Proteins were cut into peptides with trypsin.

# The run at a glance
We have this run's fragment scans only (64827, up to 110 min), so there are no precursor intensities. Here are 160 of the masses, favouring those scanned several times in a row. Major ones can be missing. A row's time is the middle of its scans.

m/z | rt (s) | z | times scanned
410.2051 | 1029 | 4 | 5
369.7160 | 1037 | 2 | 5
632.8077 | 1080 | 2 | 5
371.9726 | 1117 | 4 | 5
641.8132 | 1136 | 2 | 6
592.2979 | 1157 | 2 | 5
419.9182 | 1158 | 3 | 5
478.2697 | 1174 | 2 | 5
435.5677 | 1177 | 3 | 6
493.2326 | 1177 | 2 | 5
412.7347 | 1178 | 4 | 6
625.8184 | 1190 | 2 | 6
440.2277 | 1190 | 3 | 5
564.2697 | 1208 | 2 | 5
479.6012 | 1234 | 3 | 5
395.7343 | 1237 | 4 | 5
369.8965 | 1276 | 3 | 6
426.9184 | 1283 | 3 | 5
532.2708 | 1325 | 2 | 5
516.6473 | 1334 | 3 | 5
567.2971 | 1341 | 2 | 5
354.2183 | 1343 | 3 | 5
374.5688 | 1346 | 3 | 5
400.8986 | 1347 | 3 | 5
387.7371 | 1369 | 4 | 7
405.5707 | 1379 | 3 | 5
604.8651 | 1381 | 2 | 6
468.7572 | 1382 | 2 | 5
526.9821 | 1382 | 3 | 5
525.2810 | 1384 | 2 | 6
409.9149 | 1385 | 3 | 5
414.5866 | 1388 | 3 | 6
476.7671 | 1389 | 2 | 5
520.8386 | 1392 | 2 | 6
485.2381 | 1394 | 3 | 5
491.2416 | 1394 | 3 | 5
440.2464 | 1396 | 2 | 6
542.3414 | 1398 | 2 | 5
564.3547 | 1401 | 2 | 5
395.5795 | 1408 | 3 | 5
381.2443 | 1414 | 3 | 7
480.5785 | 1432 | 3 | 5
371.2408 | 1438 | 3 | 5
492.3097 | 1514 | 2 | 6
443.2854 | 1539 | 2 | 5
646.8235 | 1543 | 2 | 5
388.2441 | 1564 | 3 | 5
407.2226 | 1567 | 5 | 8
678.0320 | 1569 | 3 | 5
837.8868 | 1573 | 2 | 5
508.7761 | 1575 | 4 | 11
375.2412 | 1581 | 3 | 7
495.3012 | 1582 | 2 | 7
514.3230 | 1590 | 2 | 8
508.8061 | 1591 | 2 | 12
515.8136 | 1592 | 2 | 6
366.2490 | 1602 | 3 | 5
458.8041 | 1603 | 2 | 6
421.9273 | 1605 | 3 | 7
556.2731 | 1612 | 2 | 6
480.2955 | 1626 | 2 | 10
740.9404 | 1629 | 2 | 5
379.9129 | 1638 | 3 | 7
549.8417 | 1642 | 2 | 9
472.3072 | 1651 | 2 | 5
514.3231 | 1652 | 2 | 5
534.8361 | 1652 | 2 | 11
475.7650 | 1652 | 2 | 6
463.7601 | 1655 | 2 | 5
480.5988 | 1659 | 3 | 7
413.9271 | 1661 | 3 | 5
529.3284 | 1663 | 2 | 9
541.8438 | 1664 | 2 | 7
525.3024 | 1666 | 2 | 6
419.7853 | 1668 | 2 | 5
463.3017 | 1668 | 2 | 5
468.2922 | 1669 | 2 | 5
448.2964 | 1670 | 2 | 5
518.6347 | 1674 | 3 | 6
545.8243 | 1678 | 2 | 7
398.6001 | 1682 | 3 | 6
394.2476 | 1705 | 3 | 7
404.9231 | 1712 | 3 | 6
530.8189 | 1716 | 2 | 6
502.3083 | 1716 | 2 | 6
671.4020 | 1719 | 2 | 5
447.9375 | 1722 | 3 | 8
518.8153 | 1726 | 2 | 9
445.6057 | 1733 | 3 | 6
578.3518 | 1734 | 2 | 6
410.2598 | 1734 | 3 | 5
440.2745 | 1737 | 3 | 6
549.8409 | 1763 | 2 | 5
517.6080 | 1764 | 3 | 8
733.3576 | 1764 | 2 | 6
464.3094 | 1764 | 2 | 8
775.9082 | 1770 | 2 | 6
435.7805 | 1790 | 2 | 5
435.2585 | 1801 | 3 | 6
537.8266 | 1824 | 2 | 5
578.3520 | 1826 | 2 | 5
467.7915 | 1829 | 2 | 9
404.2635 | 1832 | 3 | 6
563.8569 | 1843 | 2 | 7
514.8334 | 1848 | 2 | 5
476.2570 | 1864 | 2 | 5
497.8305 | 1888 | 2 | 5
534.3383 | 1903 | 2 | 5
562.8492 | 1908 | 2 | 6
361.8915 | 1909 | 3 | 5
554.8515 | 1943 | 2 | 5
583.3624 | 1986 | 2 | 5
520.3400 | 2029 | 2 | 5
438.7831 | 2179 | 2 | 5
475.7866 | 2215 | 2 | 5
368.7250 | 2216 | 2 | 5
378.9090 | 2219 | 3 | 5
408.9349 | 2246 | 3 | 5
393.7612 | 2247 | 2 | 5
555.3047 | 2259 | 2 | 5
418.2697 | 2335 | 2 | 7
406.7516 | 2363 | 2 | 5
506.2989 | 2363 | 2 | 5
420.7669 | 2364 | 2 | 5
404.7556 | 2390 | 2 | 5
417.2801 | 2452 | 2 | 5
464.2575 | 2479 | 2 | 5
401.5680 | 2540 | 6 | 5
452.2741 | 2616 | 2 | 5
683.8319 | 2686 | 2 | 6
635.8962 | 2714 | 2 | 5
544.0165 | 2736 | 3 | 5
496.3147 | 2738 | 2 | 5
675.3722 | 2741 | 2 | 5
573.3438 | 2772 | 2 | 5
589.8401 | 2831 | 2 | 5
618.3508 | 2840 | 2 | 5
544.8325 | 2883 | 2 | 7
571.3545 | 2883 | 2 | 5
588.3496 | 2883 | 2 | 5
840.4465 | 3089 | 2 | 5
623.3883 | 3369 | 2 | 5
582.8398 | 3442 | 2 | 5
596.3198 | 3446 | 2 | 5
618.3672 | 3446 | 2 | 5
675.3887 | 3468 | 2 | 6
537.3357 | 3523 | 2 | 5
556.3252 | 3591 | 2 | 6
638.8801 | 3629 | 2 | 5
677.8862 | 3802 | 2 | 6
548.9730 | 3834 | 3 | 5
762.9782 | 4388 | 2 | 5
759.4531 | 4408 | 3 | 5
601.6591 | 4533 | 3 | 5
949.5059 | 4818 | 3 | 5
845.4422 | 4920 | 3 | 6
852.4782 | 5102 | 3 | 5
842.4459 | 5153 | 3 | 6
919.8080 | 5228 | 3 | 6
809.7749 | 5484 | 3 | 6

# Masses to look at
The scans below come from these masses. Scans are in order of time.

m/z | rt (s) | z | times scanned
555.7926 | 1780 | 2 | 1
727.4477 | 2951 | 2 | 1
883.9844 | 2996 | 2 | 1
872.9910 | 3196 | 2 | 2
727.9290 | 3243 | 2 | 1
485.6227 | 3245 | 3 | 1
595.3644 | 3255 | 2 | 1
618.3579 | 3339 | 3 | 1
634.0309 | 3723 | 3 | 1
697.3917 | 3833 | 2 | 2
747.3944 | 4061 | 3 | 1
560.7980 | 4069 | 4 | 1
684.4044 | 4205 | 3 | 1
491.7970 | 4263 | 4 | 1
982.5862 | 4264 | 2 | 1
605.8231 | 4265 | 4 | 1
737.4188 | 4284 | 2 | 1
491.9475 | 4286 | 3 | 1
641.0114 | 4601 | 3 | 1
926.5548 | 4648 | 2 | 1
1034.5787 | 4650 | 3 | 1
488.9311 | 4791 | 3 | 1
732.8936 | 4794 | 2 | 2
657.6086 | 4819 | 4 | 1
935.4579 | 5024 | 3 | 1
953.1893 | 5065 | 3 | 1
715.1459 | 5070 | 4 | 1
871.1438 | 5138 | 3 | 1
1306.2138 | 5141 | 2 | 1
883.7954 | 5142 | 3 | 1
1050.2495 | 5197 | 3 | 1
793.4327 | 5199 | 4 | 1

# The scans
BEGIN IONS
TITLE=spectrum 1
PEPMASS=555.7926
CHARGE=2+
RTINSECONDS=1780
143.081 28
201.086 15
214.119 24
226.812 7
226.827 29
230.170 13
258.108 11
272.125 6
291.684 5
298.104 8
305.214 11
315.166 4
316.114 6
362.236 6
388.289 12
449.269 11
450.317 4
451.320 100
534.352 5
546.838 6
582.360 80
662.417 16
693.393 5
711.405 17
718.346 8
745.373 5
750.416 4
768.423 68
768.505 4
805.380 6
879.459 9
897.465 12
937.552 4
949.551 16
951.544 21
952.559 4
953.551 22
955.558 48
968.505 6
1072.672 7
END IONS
Ranking:
1. AAAEGEMK(tmtpro)	very high, 99%
Ions assigned: 143.081 is b2, 201.086 is internal AE, 214.119 is b3, 258.108 is internal AEG, 272.125 is internal AAE, 298.104 is internal EGE-H2O, 305.214 is intact tag, 316.114 is internal EGE, 451.320 is y1, 582.360 is y2, 693.393 is y3-H2O, 711.405 is y3, 750.416 is y4-H2O, 768.423 is y4, 879.459 is y5-H2O, 897.465 is y5, 968.505 is y6

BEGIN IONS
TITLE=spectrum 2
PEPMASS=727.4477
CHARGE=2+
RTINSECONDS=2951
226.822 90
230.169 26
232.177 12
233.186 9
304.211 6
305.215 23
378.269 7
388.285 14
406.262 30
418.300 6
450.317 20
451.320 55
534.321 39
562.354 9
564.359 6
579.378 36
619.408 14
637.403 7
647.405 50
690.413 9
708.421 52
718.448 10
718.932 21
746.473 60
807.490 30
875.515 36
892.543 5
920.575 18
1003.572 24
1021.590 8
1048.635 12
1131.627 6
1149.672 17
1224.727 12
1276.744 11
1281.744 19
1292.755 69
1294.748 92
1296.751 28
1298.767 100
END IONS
Ranking:
1. (tmtpro)-TQLVEQK(tmtpro)	very high, 99%
Ions assigned: 305.215 is intact tag, 378.269 is a1, 406.262 is b1, 451.320 is y1, 534.321 is b2, 562.354 is y2-NH3, 579.378 is y2, 619.408 is a3, 647.405 is b3, 690.413 is y3-H2O, 708.421 is y3, 718.448 is p-H2O 2+, 718.932 is p-NH3 2+, 746.473 is b4, 807.490 is y4, 875.515 is b5, 920.575 is y5, 1003.572 is b6, 1048.635 is y6

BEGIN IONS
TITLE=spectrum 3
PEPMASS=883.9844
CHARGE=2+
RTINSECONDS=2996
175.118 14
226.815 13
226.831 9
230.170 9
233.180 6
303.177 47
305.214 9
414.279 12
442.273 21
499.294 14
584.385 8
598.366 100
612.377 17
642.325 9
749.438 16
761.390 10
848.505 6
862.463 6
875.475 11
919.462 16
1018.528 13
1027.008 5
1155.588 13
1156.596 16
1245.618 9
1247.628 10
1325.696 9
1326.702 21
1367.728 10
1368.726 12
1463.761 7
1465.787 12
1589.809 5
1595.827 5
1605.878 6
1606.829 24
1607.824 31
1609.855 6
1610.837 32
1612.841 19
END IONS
Ranking:
1. (tmtpro)-HGIHVGTPVFDGAR	very high, 99%
Ions assigned: 175.118 is y1, 303.177 is y3, 305.214 is intact tag, 414.279 is a1, 442.273 is b1, 499.294 is b2, 584.385 is a3, 612.377 is b3, 749.438 is b4, 761.390 is y7, 848.505 is b5, 875.475 is p-NH3 2+, 919.462 is y9, 1018.528 is y10, 1155.588 is y11, 1156.596 is y11 iso1, 1325.696 is y13

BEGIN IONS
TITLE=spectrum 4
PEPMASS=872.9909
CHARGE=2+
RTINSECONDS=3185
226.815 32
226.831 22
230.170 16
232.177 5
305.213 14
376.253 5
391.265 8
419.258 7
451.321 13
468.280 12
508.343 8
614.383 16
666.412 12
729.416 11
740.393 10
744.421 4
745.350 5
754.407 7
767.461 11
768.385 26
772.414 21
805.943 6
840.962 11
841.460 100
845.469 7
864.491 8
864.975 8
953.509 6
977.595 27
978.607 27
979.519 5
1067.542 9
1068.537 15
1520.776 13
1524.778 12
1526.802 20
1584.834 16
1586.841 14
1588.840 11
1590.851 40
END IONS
Ranking:
1. (tmtpro)-YNGEPLTGTGK(tmtpro)	very high, 99%
Ions assigned: 305.213 is intact tag, 451.321 is y1, 468.280 is b1, 508.343 is y2, 666.412 is y4, 740.393 is a4, 767.461 is y5, 768.385 is b4, 977.595 is y7, 978.607 is y7 iso1

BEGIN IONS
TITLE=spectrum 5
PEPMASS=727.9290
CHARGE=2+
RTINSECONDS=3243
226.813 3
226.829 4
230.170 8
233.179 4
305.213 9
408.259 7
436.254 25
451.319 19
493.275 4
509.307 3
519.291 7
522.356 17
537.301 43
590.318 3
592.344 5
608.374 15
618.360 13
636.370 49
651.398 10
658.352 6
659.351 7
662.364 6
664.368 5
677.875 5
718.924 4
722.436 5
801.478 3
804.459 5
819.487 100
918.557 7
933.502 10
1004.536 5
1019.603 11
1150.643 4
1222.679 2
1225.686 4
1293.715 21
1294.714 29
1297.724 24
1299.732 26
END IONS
Ranking:
1. (tmtpro)-MTVPAEAK(tmtpro)	very high, 99%
Ions assigned: 305.213 is intact tag, 408.259 is a1, 436.254 is b1, 451.319 is y1, 509.307 is a2, 519.291 is b2-H2O, 522.356 is y2, 537.301 is b2, 608.374 is a3, 618.360 is b3-H2O, 636.370 is b3, 651.398 is y3, 718.924 is p-H2O 2+, 722.436 is y4, 801.478 is y5-H2O, 804.459 is b5, 819.487 is y5, 918.557 is y6, 933.502 is b6, 1004.536 is b7, 1019.603 is y7

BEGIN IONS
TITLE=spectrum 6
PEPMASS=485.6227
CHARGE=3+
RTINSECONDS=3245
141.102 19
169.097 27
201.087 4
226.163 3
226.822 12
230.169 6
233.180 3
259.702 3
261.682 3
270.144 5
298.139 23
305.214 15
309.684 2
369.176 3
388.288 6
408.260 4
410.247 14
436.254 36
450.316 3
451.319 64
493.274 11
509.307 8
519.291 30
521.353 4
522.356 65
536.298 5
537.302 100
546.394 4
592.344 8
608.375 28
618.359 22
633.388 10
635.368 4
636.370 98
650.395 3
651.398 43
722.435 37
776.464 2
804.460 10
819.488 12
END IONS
The same neutral mass as scan 5, at another charge and at about the same time. The peaks in common include scan 5's b2, b3, b5, y1, y2, y3, y4 and y5.
Ranking:
1. (tmtpro)-MTVPAEAK(tmtpro)	very high, 99%
Ions assigned: 141.102 is internal PA-CO, 169.097 is internal PA, 201.087 is internal AE, 226.163 is y1 2+, 261.682 is y2 2+, 298.139 is internal PAE, 305.214 is intact tag, 369.176 is internal PAEA, 408.260 is a1, 410.247 is y5 2+, 436.254 is b1, 451.319 is y1, 509.307 is a2, 519.291 is b2-H2O, 522.356 is y2, 537.302 is b2, 608.375 is a3, 618.359 is b3-H2O, 633.388 is y3-H2O, 636.370 is b3, 651.398 is y3, 722.435 is y4, 776.464 is a5, 804.460 is b5, 819.488 is y5

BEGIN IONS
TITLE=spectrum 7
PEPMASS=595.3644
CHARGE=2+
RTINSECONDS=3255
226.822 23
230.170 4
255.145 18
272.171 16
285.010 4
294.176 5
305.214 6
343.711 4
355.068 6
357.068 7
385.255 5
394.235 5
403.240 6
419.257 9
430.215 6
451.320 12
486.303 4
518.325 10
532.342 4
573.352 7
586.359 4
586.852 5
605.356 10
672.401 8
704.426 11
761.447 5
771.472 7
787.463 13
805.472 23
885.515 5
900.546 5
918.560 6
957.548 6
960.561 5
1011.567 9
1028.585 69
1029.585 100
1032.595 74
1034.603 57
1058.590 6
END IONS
Ranking:
1. (tmtpro)-NVSVTIPR	very high, 99%
Ions assigned: 255.145 is y2-NH3, 272.171 is y2, 305.214 is intact tag, 385.255 is y3, 419.257 is b1, 486.303 is y4, 518.325 is b2, 586.359 is p-H2O 2+, 586.852 is p-NH3 2+, 605.356 is b3, 672.401 is y6, 704.426 is b4, 771.472 is y7, 787.463 is b5-H2O, 805.472 is b5, 900.546 is b6-H2O, 918.560 is b6

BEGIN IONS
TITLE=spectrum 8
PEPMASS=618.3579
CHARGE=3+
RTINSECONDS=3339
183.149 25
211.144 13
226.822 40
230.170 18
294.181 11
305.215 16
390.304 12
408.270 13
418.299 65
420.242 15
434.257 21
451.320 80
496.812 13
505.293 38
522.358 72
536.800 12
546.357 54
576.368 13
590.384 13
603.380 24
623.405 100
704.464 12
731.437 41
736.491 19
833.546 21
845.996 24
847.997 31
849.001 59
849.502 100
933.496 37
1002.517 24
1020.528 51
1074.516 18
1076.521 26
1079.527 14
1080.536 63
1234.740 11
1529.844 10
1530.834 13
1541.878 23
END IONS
Ranking:
1. (tmtpro)-IQGQSDSPLTAK(tmtpro)	very high, 99%
Ions assigned: 183.149 is internal PL-CO, 211.144 is internal PL, 305.215 is intact tag, 390.304 is a1, 408.270 is y5-H2O 2+, 418.299 is b1, 451.320 is y1, 522.358 is y2, 546.357 is b2, 603.380 is b3, 623.405 is y3, 731.437 is b4, 736.491 is y4, 833.546 is y5, 933.496 is b6, 1002.517 is b7-H2O, 1020.528 is b7

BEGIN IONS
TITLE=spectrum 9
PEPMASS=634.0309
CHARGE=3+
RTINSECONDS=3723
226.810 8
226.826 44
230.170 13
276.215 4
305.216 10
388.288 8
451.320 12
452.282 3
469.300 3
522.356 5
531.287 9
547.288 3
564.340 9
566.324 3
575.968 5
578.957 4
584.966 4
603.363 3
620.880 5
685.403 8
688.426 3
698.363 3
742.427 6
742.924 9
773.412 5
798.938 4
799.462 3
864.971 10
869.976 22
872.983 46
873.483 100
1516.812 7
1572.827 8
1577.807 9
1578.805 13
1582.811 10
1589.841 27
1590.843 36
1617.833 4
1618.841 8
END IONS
Ranking:
1. (tmtpro)-FNEK(tmtpro)LENIER	high, 90%
Ions assigned: 305.216 is intact tag, 452.282 is b1, 531.287 is y4, 564.340 is b4 2+, 566.324 is b2, 603.363 is y7 2+, 620.880 is b5 2+, 685.403 is b6 2+, 742.427 is b7 2+, 742.924 is b7 2+ iso1, 773.412 is y6

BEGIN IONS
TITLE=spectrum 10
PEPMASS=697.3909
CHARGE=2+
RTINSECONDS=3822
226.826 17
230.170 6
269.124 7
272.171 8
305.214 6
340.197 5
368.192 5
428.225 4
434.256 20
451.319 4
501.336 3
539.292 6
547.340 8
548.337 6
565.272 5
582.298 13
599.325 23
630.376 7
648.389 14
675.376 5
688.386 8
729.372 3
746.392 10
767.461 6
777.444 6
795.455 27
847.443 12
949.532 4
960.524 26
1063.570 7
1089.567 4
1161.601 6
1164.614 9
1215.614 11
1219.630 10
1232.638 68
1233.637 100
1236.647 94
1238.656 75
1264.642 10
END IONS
Ranking:
1. (tmtpro)-ELTFPGNVGR	very high, 99%
Ions assigned: 269.124 is internal PGN, 305.214 is intact tag, 368.192 is internal PGNV, 428.225 is y4-NH3, 434.256 is b1, 547.340 is b2, 582.298 is y6-NH3, 599.325 is y6, 630.376 is b3-H2O, 648.389 is b3, 688.386 is p-H2O 2+, 729.372 is y7-NH3, 746.392 is y7, 767.461 is a4, 777.444 is b4-H2O, 795.455 is b4, 847.443 is y8, 949.532 is b6, 960.524 is y9, 1063.570 is b7

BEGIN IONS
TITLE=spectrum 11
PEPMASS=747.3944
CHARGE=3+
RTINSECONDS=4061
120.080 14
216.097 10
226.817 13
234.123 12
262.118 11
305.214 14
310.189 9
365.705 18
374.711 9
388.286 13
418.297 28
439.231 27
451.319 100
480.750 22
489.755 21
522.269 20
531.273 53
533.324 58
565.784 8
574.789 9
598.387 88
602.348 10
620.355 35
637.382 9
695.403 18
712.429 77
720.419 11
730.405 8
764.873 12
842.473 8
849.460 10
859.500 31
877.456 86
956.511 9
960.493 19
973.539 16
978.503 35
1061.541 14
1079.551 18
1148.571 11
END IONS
Ranking:
1. (tmtpro)-LDSQETTSTNFNFK(tmtpro)	very high, 99%
Ions assigned: 120.080 is immonium F, 216.097 is internal SQ, 234.123 is internal NF-CO, 262.118 is internal NF, 305.214 is intact tag, 418.297 is b1, 451.319 is y1, 533.324 is b2, 598.387 is y2, 602.348 is b3-H2O, 620.355 is b3, 695.403 is y3-NH3, 712.429 is y3, 730.405 is b4-H2O, 842.473 is y4-NH3, 849.460 is a5, 859.500 is y4, 877.456 is b5, 956.511 is y5-NH3, 960.493 is b6-H2O, 973.539 is y5, 978.503 is b6, 1061.541 is b7-H2O, 1079.551 is b7, 1148.571 is b8-H2O

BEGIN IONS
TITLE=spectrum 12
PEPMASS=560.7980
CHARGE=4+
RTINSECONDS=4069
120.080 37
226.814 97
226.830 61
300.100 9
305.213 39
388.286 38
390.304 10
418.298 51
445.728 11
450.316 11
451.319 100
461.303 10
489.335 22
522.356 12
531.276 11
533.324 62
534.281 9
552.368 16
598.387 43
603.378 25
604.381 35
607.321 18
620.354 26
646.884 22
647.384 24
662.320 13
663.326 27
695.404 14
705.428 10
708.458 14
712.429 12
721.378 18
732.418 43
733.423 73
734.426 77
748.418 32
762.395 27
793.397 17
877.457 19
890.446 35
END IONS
Same neutral mass as scan 11, at another charge and at about the same time. The peaks in common include scan 11's b1, b2, b3, b5, y1, y2 and y3.
Ranking:
1. (tmtpro)-LDSQETTSTNFNFK(tmtpro)	very high, 99%
Ions assigned: 120.080 is immonium F, 305.213 is intact tag, 390.304 is a1, 418.298 is b1, 451.319 is y1, 533.324 is b2, 598.387 is y2, 620.354 is b3, 695.404 is y3-NH3, 712.429 is y3, 748.418 is b4, 877.457 is b5
Looks chimeric with: (tmtpro)-GGDEVVK(tmtpro)LEGLSK(tmtpro), 4+, precursor 561.59. Ions: 534.281 is b3, 663.326 is b4, 708.458 is y4, 762.395 is b5

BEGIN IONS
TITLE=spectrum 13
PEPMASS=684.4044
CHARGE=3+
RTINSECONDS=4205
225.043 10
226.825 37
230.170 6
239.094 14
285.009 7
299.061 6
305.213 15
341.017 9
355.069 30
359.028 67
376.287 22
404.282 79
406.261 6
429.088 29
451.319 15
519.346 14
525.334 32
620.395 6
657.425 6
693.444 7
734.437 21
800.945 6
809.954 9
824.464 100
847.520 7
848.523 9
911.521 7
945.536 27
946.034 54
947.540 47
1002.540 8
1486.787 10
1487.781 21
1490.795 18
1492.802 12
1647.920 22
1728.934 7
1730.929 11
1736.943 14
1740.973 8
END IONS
Ranking:
1. (tmtpro)-VPGVTEDISRLEK(tmtpro)	high, 90%
Ions assigned: 305.213 is intact tag, 376.287 is a1, 404.282 is b1, 451.319 is y1, 525.334 is y6 2+, 657.425 is b4, 693.444 is y3, 800.945 is b12 2+, 824.464 is y12 2+, 1002.540 is b7, 1647.920 is y12

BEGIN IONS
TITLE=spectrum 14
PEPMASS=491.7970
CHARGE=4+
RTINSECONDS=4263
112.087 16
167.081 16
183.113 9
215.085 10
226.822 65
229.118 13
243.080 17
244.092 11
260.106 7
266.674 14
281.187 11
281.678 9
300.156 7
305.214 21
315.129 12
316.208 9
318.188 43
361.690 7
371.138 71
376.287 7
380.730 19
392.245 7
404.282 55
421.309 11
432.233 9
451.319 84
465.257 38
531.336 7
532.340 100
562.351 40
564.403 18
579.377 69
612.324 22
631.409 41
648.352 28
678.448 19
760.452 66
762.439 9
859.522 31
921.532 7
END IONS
Ranking:
1. (tmtpro)-VQVEVLADQVQK(tmtpro)	very high, 99%
Ions assigned: 229.118 is internal VE, 244.092 is internal DQ, 281.678 is y2-NH3 2+, 300.156 is internal LAD, 305.214 is intact tag, 315.129 is internal ADQ, 376.287 is a1, 404.282 is b1, 451.319 is y1, 532.340 is b2, 562.351 is y2-NH3, 579.377 is y2, 631.409 is b3, 678.448 is y3, 760.452 is b4, 859.522 is b5, 921.532 is y5

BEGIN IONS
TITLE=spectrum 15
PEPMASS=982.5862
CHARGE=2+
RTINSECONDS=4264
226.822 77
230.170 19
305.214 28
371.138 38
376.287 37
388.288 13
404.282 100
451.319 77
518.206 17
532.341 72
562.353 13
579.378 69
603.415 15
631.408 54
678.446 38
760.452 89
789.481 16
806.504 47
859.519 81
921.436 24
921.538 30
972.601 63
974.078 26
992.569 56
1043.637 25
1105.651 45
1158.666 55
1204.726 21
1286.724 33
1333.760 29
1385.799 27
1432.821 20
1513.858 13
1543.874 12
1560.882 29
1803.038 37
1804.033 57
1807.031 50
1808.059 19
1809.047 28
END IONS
Same neutral mass as scan 14, in a different charge state and at about the same time. Shared peaks include that scan's b2, b3, b4, b5, y1, y2, y3 and y5.
Ranking:
1. (tmtpro)-VQVEVLADQVQK(tmtpro)	very high, 99%
Ions assigned: 305.214 is intact tag, 376.287 is a1, 404.282 is b1, 451.319 is y1, 532.341 is b2, 562.353 is y2-NH3, 579.378 is y2, 603.415 is a3, 631.408 is b3, 678.446 is y3, 760.452 is b4, 789.481 is y4-NH3, 806.504 is y4, 859.519 is b5, 921.538 is y5, 972.601 is b6, 974.078 is p-NH3 2+, 992.569 is y6, 1043.637 is b7, 1105.651 is y7, 1158.666 is b8, 1204.726 is y8, 1286.724 is b9, 1333.760 is y9, 1385.799 is b10, 1432.821 is y10, 1513.858 is b11, 1543.874 is y11-NH3, 1560.882 is y11

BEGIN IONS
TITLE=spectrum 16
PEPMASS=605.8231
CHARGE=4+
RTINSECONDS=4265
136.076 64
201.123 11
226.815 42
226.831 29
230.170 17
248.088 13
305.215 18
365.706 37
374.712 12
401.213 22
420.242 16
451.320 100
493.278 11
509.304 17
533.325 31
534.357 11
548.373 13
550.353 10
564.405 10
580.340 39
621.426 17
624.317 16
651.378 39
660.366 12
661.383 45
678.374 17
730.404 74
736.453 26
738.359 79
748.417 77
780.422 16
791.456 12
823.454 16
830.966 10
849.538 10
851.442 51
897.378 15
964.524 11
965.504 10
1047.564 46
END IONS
Ranking:
1. (tmtpro)-GFAAEGQSQNNYLN(deam)GLK(tmtpro)	high, 90%
Ions assigned: 136.076 is immonium Y, 305.215 is intact tag, 451.320 is y1, 509.304 is b2, 564.405 is y2, 580.340 is b3, 621.426 is y3, 651.378 is b4, 736.453 is y4, 780.422 is b5, 849.538 is y5, 965.504 is b7

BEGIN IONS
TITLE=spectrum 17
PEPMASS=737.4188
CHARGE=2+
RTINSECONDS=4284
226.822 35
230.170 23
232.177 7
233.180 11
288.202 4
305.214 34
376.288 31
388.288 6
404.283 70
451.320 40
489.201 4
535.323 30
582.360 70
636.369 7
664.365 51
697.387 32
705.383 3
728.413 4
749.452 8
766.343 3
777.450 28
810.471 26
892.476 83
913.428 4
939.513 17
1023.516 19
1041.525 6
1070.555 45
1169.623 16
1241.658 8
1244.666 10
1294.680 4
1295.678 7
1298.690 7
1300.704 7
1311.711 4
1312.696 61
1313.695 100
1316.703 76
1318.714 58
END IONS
Ranking:
1. (tmtpro)-VMELDMK(tmtpro)	very high, 99%
Ions assigned: 305.214 is intact tag, 376.288 is a1, 404.283 is b1, 451.320 is y1, 489.201 is internal MELD, 535.323 is b2, 582.360 is y2, 636.369 is a3, 664.365 is b3, 697.387 is y3, 728.413 is p-H2O 2+, 749.452 is a4, 777.450 is b4, 810.471 is y4, 892.476 is b5, 939.513 is y5, 1023.516 is b6, 1070.555 is y6

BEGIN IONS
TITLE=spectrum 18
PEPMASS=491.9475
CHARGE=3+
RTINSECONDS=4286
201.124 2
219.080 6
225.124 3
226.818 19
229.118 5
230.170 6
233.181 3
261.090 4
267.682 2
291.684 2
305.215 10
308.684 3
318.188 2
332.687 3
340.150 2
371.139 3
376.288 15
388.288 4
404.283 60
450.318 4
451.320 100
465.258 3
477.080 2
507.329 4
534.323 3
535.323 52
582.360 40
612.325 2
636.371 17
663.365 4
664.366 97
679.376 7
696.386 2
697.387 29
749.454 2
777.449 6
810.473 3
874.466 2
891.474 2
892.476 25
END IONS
Same neutral mass as scan 17, at another charge and at about the same time. The peaks in common include scan 17's b2, b3, b4, b5, y1, y2, y3 and y4.
Ranking:
1. (tmtpro)-VMELDMK(tmtpro)	very high, 99%
Ions assigned: 201.124 is internal LD-CO, 229.118 is internal LD, 261.090 is internal ME, 291.684 is y2 2+, 305.215 is intact tag, 376.288 is a1, 404.283 is b1, 451.320 is y1, 507.329 is a2, 535.323 is b2, 582.360 is y2, 636.371 is a3, 664.366 is b3, 679.376 is y3-H2O, 697.387 is y3, 749.454 is a4, 777.449 is b4, 810.473 is y4, 874.466 is b5-H2O, 892.476 is b5

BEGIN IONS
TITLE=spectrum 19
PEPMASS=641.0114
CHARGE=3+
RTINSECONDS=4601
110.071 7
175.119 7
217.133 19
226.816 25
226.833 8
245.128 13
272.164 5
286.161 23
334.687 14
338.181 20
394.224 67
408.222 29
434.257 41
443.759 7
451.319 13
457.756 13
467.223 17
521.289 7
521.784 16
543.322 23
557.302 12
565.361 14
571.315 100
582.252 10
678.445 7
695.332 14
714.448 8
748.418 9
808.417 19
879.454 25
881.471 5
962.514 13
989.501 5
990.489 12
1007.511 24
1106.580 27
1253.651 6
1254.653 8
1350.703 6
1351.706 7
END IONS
Ranking:
1. (tmtpro)-EHPFVQALIDEYR	very high, 99%
Ions assigned: 110.071 is immonium H, 175.119 is y1, 217.133 is internal PF-CO, 245.128 is internal PF, 286.161 is b2 2+, 334.687 is b3 2+, 338.181 is y2, 408.222 is b4 2+, 434.257 is b1, 457.756 is b5 2+, 467.223 is y3, 521.784 is b6 2+, 543.322 is a2, 557.302 is b7 2+, 571.315 is b2, 582.252 is y4, 695.332 is y5, 808.417 is y6, 879.454 is y7, 989.501 is y8-H2O, 990.489 is y8-NH3, 1007.511 is y8, 1106.580 is y9, 1253.651 is y10, 1254.653 is y10 iso1, 1350.703 is y11, 1351.706 is y11 iso1

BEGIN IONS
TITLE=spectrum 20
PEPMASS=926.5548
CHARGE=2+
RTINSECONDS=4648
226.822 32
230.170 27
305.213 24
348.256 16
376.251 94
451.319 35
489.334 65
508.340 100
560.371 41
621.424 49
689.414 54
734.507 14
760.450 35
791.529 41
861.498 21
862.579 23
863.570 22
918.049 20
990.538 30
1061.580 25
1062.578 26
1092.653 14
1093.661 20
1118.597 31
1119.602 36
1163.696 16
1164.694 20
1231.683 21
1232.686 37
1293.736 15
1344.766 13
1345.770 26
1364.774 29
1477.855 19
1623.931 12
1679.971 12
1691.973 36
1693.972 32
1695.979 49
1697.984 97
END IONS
Ranking:
1. (tmtpro)-AIAEATEAGLLGK(tmtpro)	very high, 99%
Ions assigned: 305.213 is intact tag, 348.256 is a1, 376.251 is b1, 451.319 is y1, 489.334 is b2, 508.340 is y2, 560.371 is b3, 621.424 is y3, 689.414 is b4, 734.507 is y4, 760.450 is b5, 791.529 is y5, 861.498 is b6, 990.538 is b7, 1061.580 is b8, 1062.578 is b8 iso1, 1092.653 is y8, 1118.597 is b9, 1119.602 is b9 iso1, 1163.696 is y9, 1164.694 is y9 iso1, 1231.683 is b10, 1344.766 is b11, 1345.770 is y11-H2O

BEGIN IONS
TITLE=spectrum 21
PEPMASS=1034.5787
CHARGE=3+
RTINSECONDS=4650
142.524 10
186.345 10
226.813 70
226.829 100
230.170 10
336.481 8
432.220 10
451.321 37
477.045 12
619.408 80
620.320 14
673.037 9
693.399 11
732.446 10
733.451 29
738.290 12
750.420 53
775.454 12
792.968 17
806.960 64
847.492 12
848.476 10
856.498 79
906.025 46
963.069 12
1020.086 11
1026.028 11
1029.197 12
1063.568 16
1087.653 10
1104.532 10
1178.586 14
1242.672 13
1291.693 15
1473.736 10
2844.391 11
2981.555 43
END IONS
Ranking:
1. (tmtpro)-EADK(tmtpro)LGYNLVVLDSQ(deam)NNPAK(tmtpro)	moderate, 70%
2. (tmtpro)-EADK(tmtpro)LGYNLVVLDSQN(deam)NPAK(tmtpro)	very low, 25%
The doubt is over which residue is modified.
Ions assigned under the best match: 451.321 is y1, 619.408 is y3, 620.320 is b3, 693.399 is b7 2+, 733.451 is y4, 750.420 is b8 2+, 806.960 is b9 2+, 847.492 is y5, 856.498 is b10 2+, 906.025 is b11 2+, 1020.086 is b13 2+, 1063.568 is y7, 1178.586 is y8

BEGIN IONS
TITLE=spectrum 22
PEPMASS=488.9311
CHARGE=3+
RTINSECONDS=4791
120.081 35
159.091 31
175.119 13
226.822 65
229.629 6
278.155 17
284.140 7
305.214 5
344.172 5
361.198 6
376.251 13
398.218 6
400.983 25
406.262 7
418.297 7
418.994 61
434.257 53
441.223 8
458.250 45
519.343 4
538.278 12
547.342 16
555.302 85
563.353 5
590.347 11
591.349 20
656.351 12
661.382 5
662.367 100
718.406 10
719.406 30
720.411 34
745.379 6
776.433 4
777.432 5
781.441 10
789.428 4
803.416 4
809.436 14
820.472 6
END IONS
Ranking:
1. (tmtpro)-EIDFTPPWR	very high, 99%
Ions assigned: 120.081 is immonium F, 159.091 is immonium W, 175.119 is y1, 229.629 is y3 2+, 278.155 is y4 2+, 284.140 is internal PW, 305.214 is intact tag, 344.172 is y2-NH3, 361.198 is y2, 406.262 is a1, 434.257 is b1, 441.223 is y3-NH3, 458.250 is y3, 519.343 is a2, 538.278 is y4-NH3, 547.342 is b2, 555.302 is y4, 656.351 is y5, 662.367 is b3, 781.441 is a4, 803.416 is y6, 809.436 is b4

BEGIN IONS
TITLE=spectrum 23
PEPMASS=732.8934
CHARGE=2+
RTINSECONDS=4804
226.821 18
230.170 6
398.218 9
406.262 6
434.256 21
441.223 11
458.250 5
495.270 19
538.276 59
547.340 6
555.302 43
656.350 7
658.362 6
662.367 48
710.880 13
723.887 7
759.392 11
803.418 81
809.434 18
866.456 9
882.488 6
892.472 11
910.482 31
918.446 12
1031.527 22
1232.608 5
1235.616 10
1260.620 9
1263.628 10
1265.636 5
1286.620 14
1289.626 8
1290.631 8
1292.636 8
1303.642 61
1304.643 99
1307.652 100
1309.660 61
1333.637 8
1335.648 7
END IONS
Same neutral mass as scan 22, in a different charge state and at about the same time. Recurring here: scan 22's b1, b2, b3, b4, y3, y4, y5 and y6.
Ranking:
1. (tmtpro)-EIDFTPPWR	very high, 99%
Ions assigned: 406.262 is a1, 434.256 is b1, 441.223 is y3-NH3, 458.250 is y3, 538.276 is y4-NH3, 547.340 is b2, 555.302 is y4, 656.350 is y5, 662.367 is b3, 723.887 is p-H2O 2+, 803.418 is y6, 809.434 is b4, 882.488 is a5, 892.472 is b5-H2O, 910.482 is b5, 918.446 is y7, 1031.527 is y8

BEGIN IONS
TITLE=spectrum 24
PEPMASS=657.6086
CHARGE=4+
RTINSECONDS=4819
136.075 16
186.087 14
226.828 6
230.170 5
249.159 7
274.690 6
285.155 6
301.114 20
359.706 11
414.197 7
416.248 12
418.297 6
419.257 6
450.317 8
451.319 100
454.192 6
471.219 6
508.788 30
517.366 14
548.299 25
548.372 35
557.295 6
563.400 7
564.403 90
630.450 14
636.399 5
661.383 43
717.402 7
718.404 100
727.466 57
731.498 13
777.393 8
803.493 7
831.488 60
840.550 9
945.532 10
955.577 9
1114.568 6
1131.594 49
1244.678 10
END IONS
Ranking:
1. (tmtpro)-LVITPVDGSDPYEEM(ox)IPK(tmtpro)	high, 90%
Ions assigned: 136.075 is immonium Y, 274.690 is y2 2+, 418.297 is b1, 451.319 is y1, 517.366 is b2, 548.372 is y2, 630.450 is b3, 731.498 is b4
Looks chimeric with: (tmtpro)-NELGINADLYLK(tmtpro), 3+, precursor 657.72. Ions: 548.299 is b2, 564.403 is y2, 661.383 is b3, 718.404 is b4, 727.466 is y3, 831.488 is b5, 840.550 is y4, 945.532 is b6, 955.577 is y5, 1131.594 is b8, 1244.678 is b9

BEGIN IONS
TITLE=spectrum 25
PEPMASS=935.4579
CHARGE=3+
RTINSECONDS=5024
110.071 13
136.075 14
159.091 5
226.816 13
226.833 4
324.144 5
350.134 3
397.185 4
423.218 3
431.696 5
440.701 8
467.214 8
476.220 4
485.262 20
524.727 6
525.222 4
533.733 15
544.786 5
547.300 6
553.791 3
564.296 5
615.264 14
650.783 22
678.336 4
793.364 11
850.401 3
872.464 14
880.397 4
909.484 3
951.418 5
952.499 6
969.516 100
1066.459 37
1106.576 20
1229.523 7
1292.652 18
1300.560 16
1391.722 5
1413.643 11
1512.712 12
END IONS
Ranking:
1. (tmtpro)-SGDNDSADYALVWHPPVEMLAGR	very high, 99%
Ions assigned: 110.071 is immonium H, 136.075 is immonium Y, 159.091 is immonium W, 324.144 is internal WH, 350.134 is internal ADY, 485.262 is y9 2+, 544.786 is y10-H2O 2+, 547.300 is y5, 553.791 is y10 2+, 564.296 is b3, 678.336 is b4, 793.364 is b5, 872.464 is y8, 880.397 is b6, 952.499 is y9-NH3, 969.516 is y9, 1066.459 is b8, 1106.576 is y10, 1229.523 is b9, 1292.652 is y11, 1300.560 is b10, 1391.722 is y12, 1413.643 is b11, 1512.712 is b12

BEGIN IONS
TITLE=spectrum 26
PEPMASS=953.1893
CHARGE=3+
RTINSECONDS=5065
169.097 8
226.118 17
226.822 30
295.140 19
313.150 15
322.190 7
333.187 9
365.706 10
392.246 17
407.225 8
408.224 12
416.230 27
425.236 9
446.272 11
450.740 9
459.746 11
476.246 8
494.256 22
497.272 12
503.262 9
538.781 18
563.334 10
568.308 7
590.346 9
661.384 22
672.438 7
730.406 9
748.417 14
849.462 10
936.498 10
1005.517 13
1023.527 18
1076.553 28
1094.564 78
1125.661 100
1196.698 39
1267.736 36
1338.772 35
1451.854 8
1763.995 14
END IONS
Ranking:
1. (tmtpro)-SPTASTSSAPAGSLAAAPQEVLIIASR	very high, 99%
Ions assigned: 169.097 is internal AP, 226.118 is internal PQ, 313.150 is internal PAGS, 333.187 is y3, 392.246 is b1, 446.272 is y4, 497.272 is internal PAGSLA, 563.334 is y10 2+, 590.346 is b3, 661.384 is b4, 672.438 is y6, 730.406 is b5-H2O, 748.417 is b5, 849.462 is b6, 936.498 is b7, 1005.517 is b8-H2O, 1023.527 is b8, 1076.553 is b9-H2O, 1094.564 is b9, 1125.661 is y10, 1196.698 is y11, 1267.736 is y12, 1338.772 is y13, 1451.854 is y14, 1763.995 is y18

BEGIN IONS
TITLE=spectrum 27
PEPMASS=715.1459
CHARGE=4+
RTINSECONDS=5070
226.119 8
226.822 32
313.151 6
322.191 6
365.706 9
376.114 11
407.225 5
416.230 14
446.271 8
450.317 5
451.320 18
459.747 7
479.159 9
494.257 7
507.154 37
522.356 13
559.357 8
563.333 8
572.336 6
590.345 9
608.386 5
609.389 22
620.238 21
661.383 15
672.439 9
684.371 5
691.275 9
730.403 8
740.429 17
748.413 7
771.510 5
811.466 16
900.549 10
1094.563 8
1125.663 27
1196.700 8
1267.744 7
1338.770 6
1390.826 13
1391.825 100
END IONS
Same neutral mass as scan 26, at another charge and at about the same time. The peaks in common include that scan's b9, y4, y6, y10, y10 2+, y11, y12 and y13.
Ranking:
1. (tmtpro)-SPTASTSSAPAGSLAAAPQEVLIIASR	very high, 99%
Ions assigned: 226.119 is internal PAG, 313.151 is internal PAGS, 446.271 is y4, 559.357 is y5, 563.333 is y10 2+, 572.336 is b3-H2O, 590.345 is b3, 661.383 is b4, 672.439 is y6, 730.403 is b5-H2O, 748.413 is b5, 771.510 is y7, 900.549 is y8, 1094.563 is b9, 1125.663 is y10, 1196.700 is y11, 1267.744 is y12, 1338.770 is y13

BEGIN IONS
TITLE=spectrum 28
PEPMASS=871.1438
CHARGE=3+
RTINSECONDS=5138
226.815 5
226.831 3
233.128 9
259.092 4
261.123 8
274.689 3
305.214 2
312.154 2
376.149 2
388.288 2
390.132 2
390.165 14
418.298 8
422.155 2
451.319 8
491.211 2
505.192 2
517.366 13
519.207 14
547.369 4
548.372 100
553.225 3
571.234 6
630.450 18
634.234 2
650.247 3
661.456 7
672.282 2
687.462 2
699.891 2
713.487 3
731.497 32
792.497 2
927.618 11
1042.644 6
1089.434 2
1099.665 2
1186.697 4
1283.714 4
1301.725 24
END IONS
Compared with scan 24, this peptide measures about 16.00 Da lighter. Recurring here: that scan's b1, b2, b3, b4, y1, y2 and y2 2+.
Ranking:
1. (tmtpro)-LVITPVDGSDPYEEMIPK(tmtpro)	very high, 99%
Ions assigned: 233.128 is internal PY-CO, 259.092 is internal EE, 261.123 is internal PY, 274.689 is y2 2+, 305.214 is intact tag, 312.154 is internal PVD, 376.149 is internal DPY, 390.132 is internal EEM, 390.165 is internal PYE, 418.298 is b1, 422.155 is internal YEE, 451.319 is y1, 505.192 is internal DPYE, 517.366 is b2, 519.207 is internal PYEE, 548.372 is y2, 571.234 is internal PVDGSD, 630.450 is b3, 650.247 is internal PYEEM, 661.456 is y3, 713.487 is b4-H2O, 731.497 is b4, 792.497 is y4, 927.618 is b6, 1042.644 is b7, 1099.665 is b8, 1186.697 is b9, 1283.714 is b10-H2O, 1301.725 is b10

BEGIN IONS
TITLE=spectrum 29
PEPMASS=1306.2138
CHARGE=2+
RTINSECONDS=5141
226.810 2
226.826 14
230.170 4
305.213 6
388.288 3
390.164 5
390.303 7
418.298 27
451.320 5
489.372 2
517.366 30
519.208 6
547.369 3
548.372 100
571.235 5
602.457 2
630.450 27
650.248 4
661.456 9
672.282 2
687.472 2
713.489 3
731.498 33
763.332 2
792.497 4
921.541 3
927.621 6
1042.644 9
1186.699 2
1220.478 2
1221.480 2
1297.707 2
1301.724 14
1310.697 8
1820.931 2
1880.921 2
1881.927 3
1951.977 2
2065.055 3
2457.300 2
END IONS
Same neutral mass as scan 28, in a different charge state and at about the same time. The peaks in common include scan 28's b6, b7, b9, b10, y1, y2, y3 and y4.
Ranking:
1. (tmtpro)-LVITPVDGSDPYEEMIPK(tmtpro)	very high, 99%
Ions assigned: 305.213 is intact tag, 390.164 is internal PYE, 390.303 is a1, 418.298 is b1, 451.320 is y1, 489.372 is a2, 517.366 is b2, 519.208 is internal PYEE, 548.372 is y2, 571.235 is internal PVDGSD, 602.457 is a3, 630.450 is b3, 650.248 is internal PYEEM, 661.456 is y3, 713.489 is b4-H2O, 731.498 is b4, 763.332 is internal PYEEMI, 792.497 is y4, 921.541 is y5, 927.621 is b6, 1042.644 is b7, 1186.699 is b9, 1297.707 is p-NH3 2+, 1301.724 is b10, 1310.697 is y8, 1880.921 is y14, 1881.927 is y14 iso1

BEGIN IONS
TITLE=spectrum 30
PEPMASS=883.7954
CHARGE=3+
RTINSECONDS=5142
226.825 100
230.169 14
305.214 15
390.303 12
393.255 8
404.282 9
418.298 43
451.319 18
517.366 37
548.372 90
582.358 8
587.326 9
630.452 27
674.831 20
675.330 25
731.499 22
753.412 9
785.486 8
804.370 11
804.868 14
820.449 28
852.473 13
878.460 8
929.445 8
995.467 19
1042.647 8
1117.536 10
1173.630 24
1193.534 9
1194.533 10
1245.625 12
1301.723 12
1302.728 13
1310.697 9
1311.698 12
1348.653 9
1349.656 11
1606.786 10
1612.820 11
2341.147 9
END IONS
Ranking:
1. (tmtpro)-LVITPVDGSDPYEEMIPK(tmtpro) with a potassium ion in place of a proton (+37.956 Da) (unlocalised)	low, 40%
Ions assigned: 305.214 is intact tag, 390.303 is a1, 418.298 is b1, 451.319 is y1, 517.366 is b2, 548.372 is y2, 630.452 is b3, 674.831 is y8 2+, 675.330 is y8 2+ iso1, 731.499 is b4, 804.370 is y11 2+, 804.868 is y11 2+ iso1, 1042.647 is b7, 1301.723 is b10, 1302.728 is b10 iso1, 1348.653 is y8, 1349.656 is y8 iso1

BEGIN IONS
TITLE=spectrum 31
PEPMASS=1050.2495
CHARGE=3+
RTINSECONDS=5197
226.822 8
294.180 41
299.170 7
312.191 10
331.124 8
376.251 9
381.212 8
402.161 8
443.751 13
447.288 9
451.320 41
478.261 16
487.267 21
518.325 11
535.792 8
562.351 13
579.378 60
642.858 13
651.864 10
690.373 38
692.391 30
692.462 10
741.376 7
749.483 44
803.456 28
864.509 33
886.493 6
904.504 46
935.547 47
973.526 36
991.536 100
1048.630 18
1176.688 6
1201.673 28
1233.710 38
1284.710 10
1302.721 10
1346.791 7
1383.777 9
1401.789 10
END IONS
Ranking:
1. (tmtpro)-AAAGDLTSPITVSGADAIGQLADGIQK(tmtpro)	very high, 99%
Ions assigned: 294.180 is internal PIT-H2O, 299.170 is internal IGQ, 312.191 is internal PIT, 331.124 is internal SGAD, 376.251 is b1, 447.288 is b2, 451.320 is y1, 518.325 is b3, 562.351 is y2-NH3, 579.378 is y2, 690.373 is b5, 692.462 is y3, 749.483 is y4, 803.456 is b6, 864.509 is y5, 886.493 is b7-H2O, 904.504 is b7, 935.547 is y6, 973.526 is b8-H2O, 991.536 is b8, 1048.630 is y7, 1176.688 is y8, 1201.673 is b10, 1233.710 is y9, 1284.710 is b11-H2O, 1302.721 is b11, 1346.791 is y10, 1383.777 is b12-H2O, 1401.789 is b12

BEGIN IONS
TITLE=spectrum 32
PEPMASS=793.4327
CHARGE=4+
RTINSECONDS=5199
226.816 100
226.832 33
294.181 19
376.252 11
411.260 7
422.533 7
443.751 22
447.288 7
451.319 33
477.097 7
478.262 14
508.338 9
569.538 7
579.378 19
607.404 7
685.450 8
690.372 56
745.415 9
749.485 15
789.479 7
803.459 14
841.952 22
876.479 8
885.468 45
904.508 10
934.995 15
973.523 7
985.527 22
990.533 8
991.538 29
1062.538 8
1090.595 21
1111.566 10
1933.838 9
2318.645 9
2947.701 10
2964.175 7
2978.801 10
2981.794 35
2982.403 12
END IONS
Relative to scan 31, the neutral mass is about 21.98 Da heavier. Recurring here: scan 31's b2, b5, b6, b7, b8, y1, y2 and y4.
Ranking:
1. (tmtpro)-AAAGDLTSPITVSGADAIGQLADGIQK(tmtpro) with a sodium ion in place of a proton (+21.982 Da); the site is not settled	high, 90%
Ions assigned: 376.252 is b1, 411.260 is internal PITV, 443.751 is y5 2+, 447.288 is b2, 451.319 is y1, 579.378 is y2, 690.372 is b5, 749.485 is y4, 803.459 is b6, 841.952 is y14 2+, 885.468 is y15 2+, 904.508 is b7, 973.523 is b8-H2O, 985.527 is y17 2+, 991.538 is b8, 1090.595 is y19 2+

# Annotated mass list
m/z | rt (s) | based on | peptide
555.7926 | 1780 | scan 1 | AAAEGEMK(tmtpro)
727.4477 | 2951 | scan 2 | (tmtpro)-TQLVEQK(tmtpro)
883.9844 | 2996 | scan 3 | (tmtpro)-HGIHVGTPVFDGAR
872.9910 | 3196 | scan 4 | (tmtpro)-YNGEPLTGTGK(tmtpro)
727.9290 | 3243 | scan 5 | (tmtpro)-MTVPAEAK(tmtpro)
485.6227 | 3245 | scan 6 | (tmtpro)-MTVPAEAK(tmtpro)
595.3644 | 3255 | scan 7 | (tmtpro)-NVSVTIPR
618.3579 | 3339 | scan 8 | (tmtpro)-IQGQSDSPLTAK(tmtpro)
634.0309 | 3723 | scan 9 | (tmtpro)-FNEK(tmtpro)LENIER
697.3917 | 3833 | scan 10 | (tmtpro)-ELTFPGNVGR
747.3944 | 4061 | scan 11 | (tmtpro)-LDSQETTSTNFNFK(tmtpro)
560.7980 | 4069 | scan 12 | (tmtpro)-LDSQETTSTNFNFK(tmtpro)
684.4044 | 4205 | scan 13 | (tmtpro)-VPGVTEDISRLEK(tmtpro)
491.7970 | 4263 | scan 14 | (tmtpro)-VQVEVLADQVQK(tmtpro)
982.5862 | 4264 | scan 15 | (tmtpro)-VQVEVLADQVQK(tmtpro)
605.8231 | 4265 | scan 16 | (tmtpro)-GFAAEGQSQNNYLN(deam)GLK(tmtpro)
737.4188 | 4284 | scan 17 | (tmtpro)-VMELDMK(tmtpro)
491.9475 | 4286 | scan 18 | (tmtpro)-VMELDMK(tmtpro)
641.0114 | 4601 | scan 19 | (tmtpro)-EHPFVQALIDEYR
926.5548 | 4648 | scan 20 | (tmtpro)-AIAEATEAGLLGK(tmtpro)
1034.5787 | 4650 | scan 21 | (tmtpro)-EADK(tmtpro)LGYNLVVLDSQ(deam)NNPAK(tmtpro) (site uncertain)
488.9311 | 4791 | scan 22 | (tmtpro)-EIDFTPPWR
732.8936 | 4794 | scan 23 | (tmtpro)-EIDFTPPWR
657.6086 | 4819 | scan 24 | (tmtpro)-LVITPVDGSDPYEEM(ox)IPK(tmtpro)
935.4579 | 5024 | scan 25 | (tmtpro)-SGDNDSADYALVWHPPVEMLAGR
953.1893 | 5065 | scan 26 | (tmtpro)-SPTASTSSAPAGSLAAAPQEVLIIASR
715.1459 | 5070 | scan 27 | (tmtpro)-SPTASTSSAPAGSLAAAPQEVLIIASR
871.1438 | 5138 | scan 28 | (tmtpro)-LVITPVDGSDPYEEMIPK(tmtpro)
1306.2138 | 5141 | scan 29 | (tmtpro)-LVITPVDGSDPYEEMIPK(tmtpro)
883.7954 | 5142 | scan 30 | (tmtpro)-LVITPVDGSDPYEEMIPK(tmtpro) and a potassium ion in place of a proton (+37.956 Da), position not fixed by the fragments (only a guess)
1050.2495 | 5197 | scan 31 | (tmtpro)-AAAGDLTSPITVSGADAIGQLADGIQK(tmtpro)
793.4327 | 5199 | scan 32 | (tmtpro)-AAAGDLTSPITVSGADAIGQLADGIQK(tmtpro) with a sodium ion in place of a proton (+21.982 Da) (unlocalised)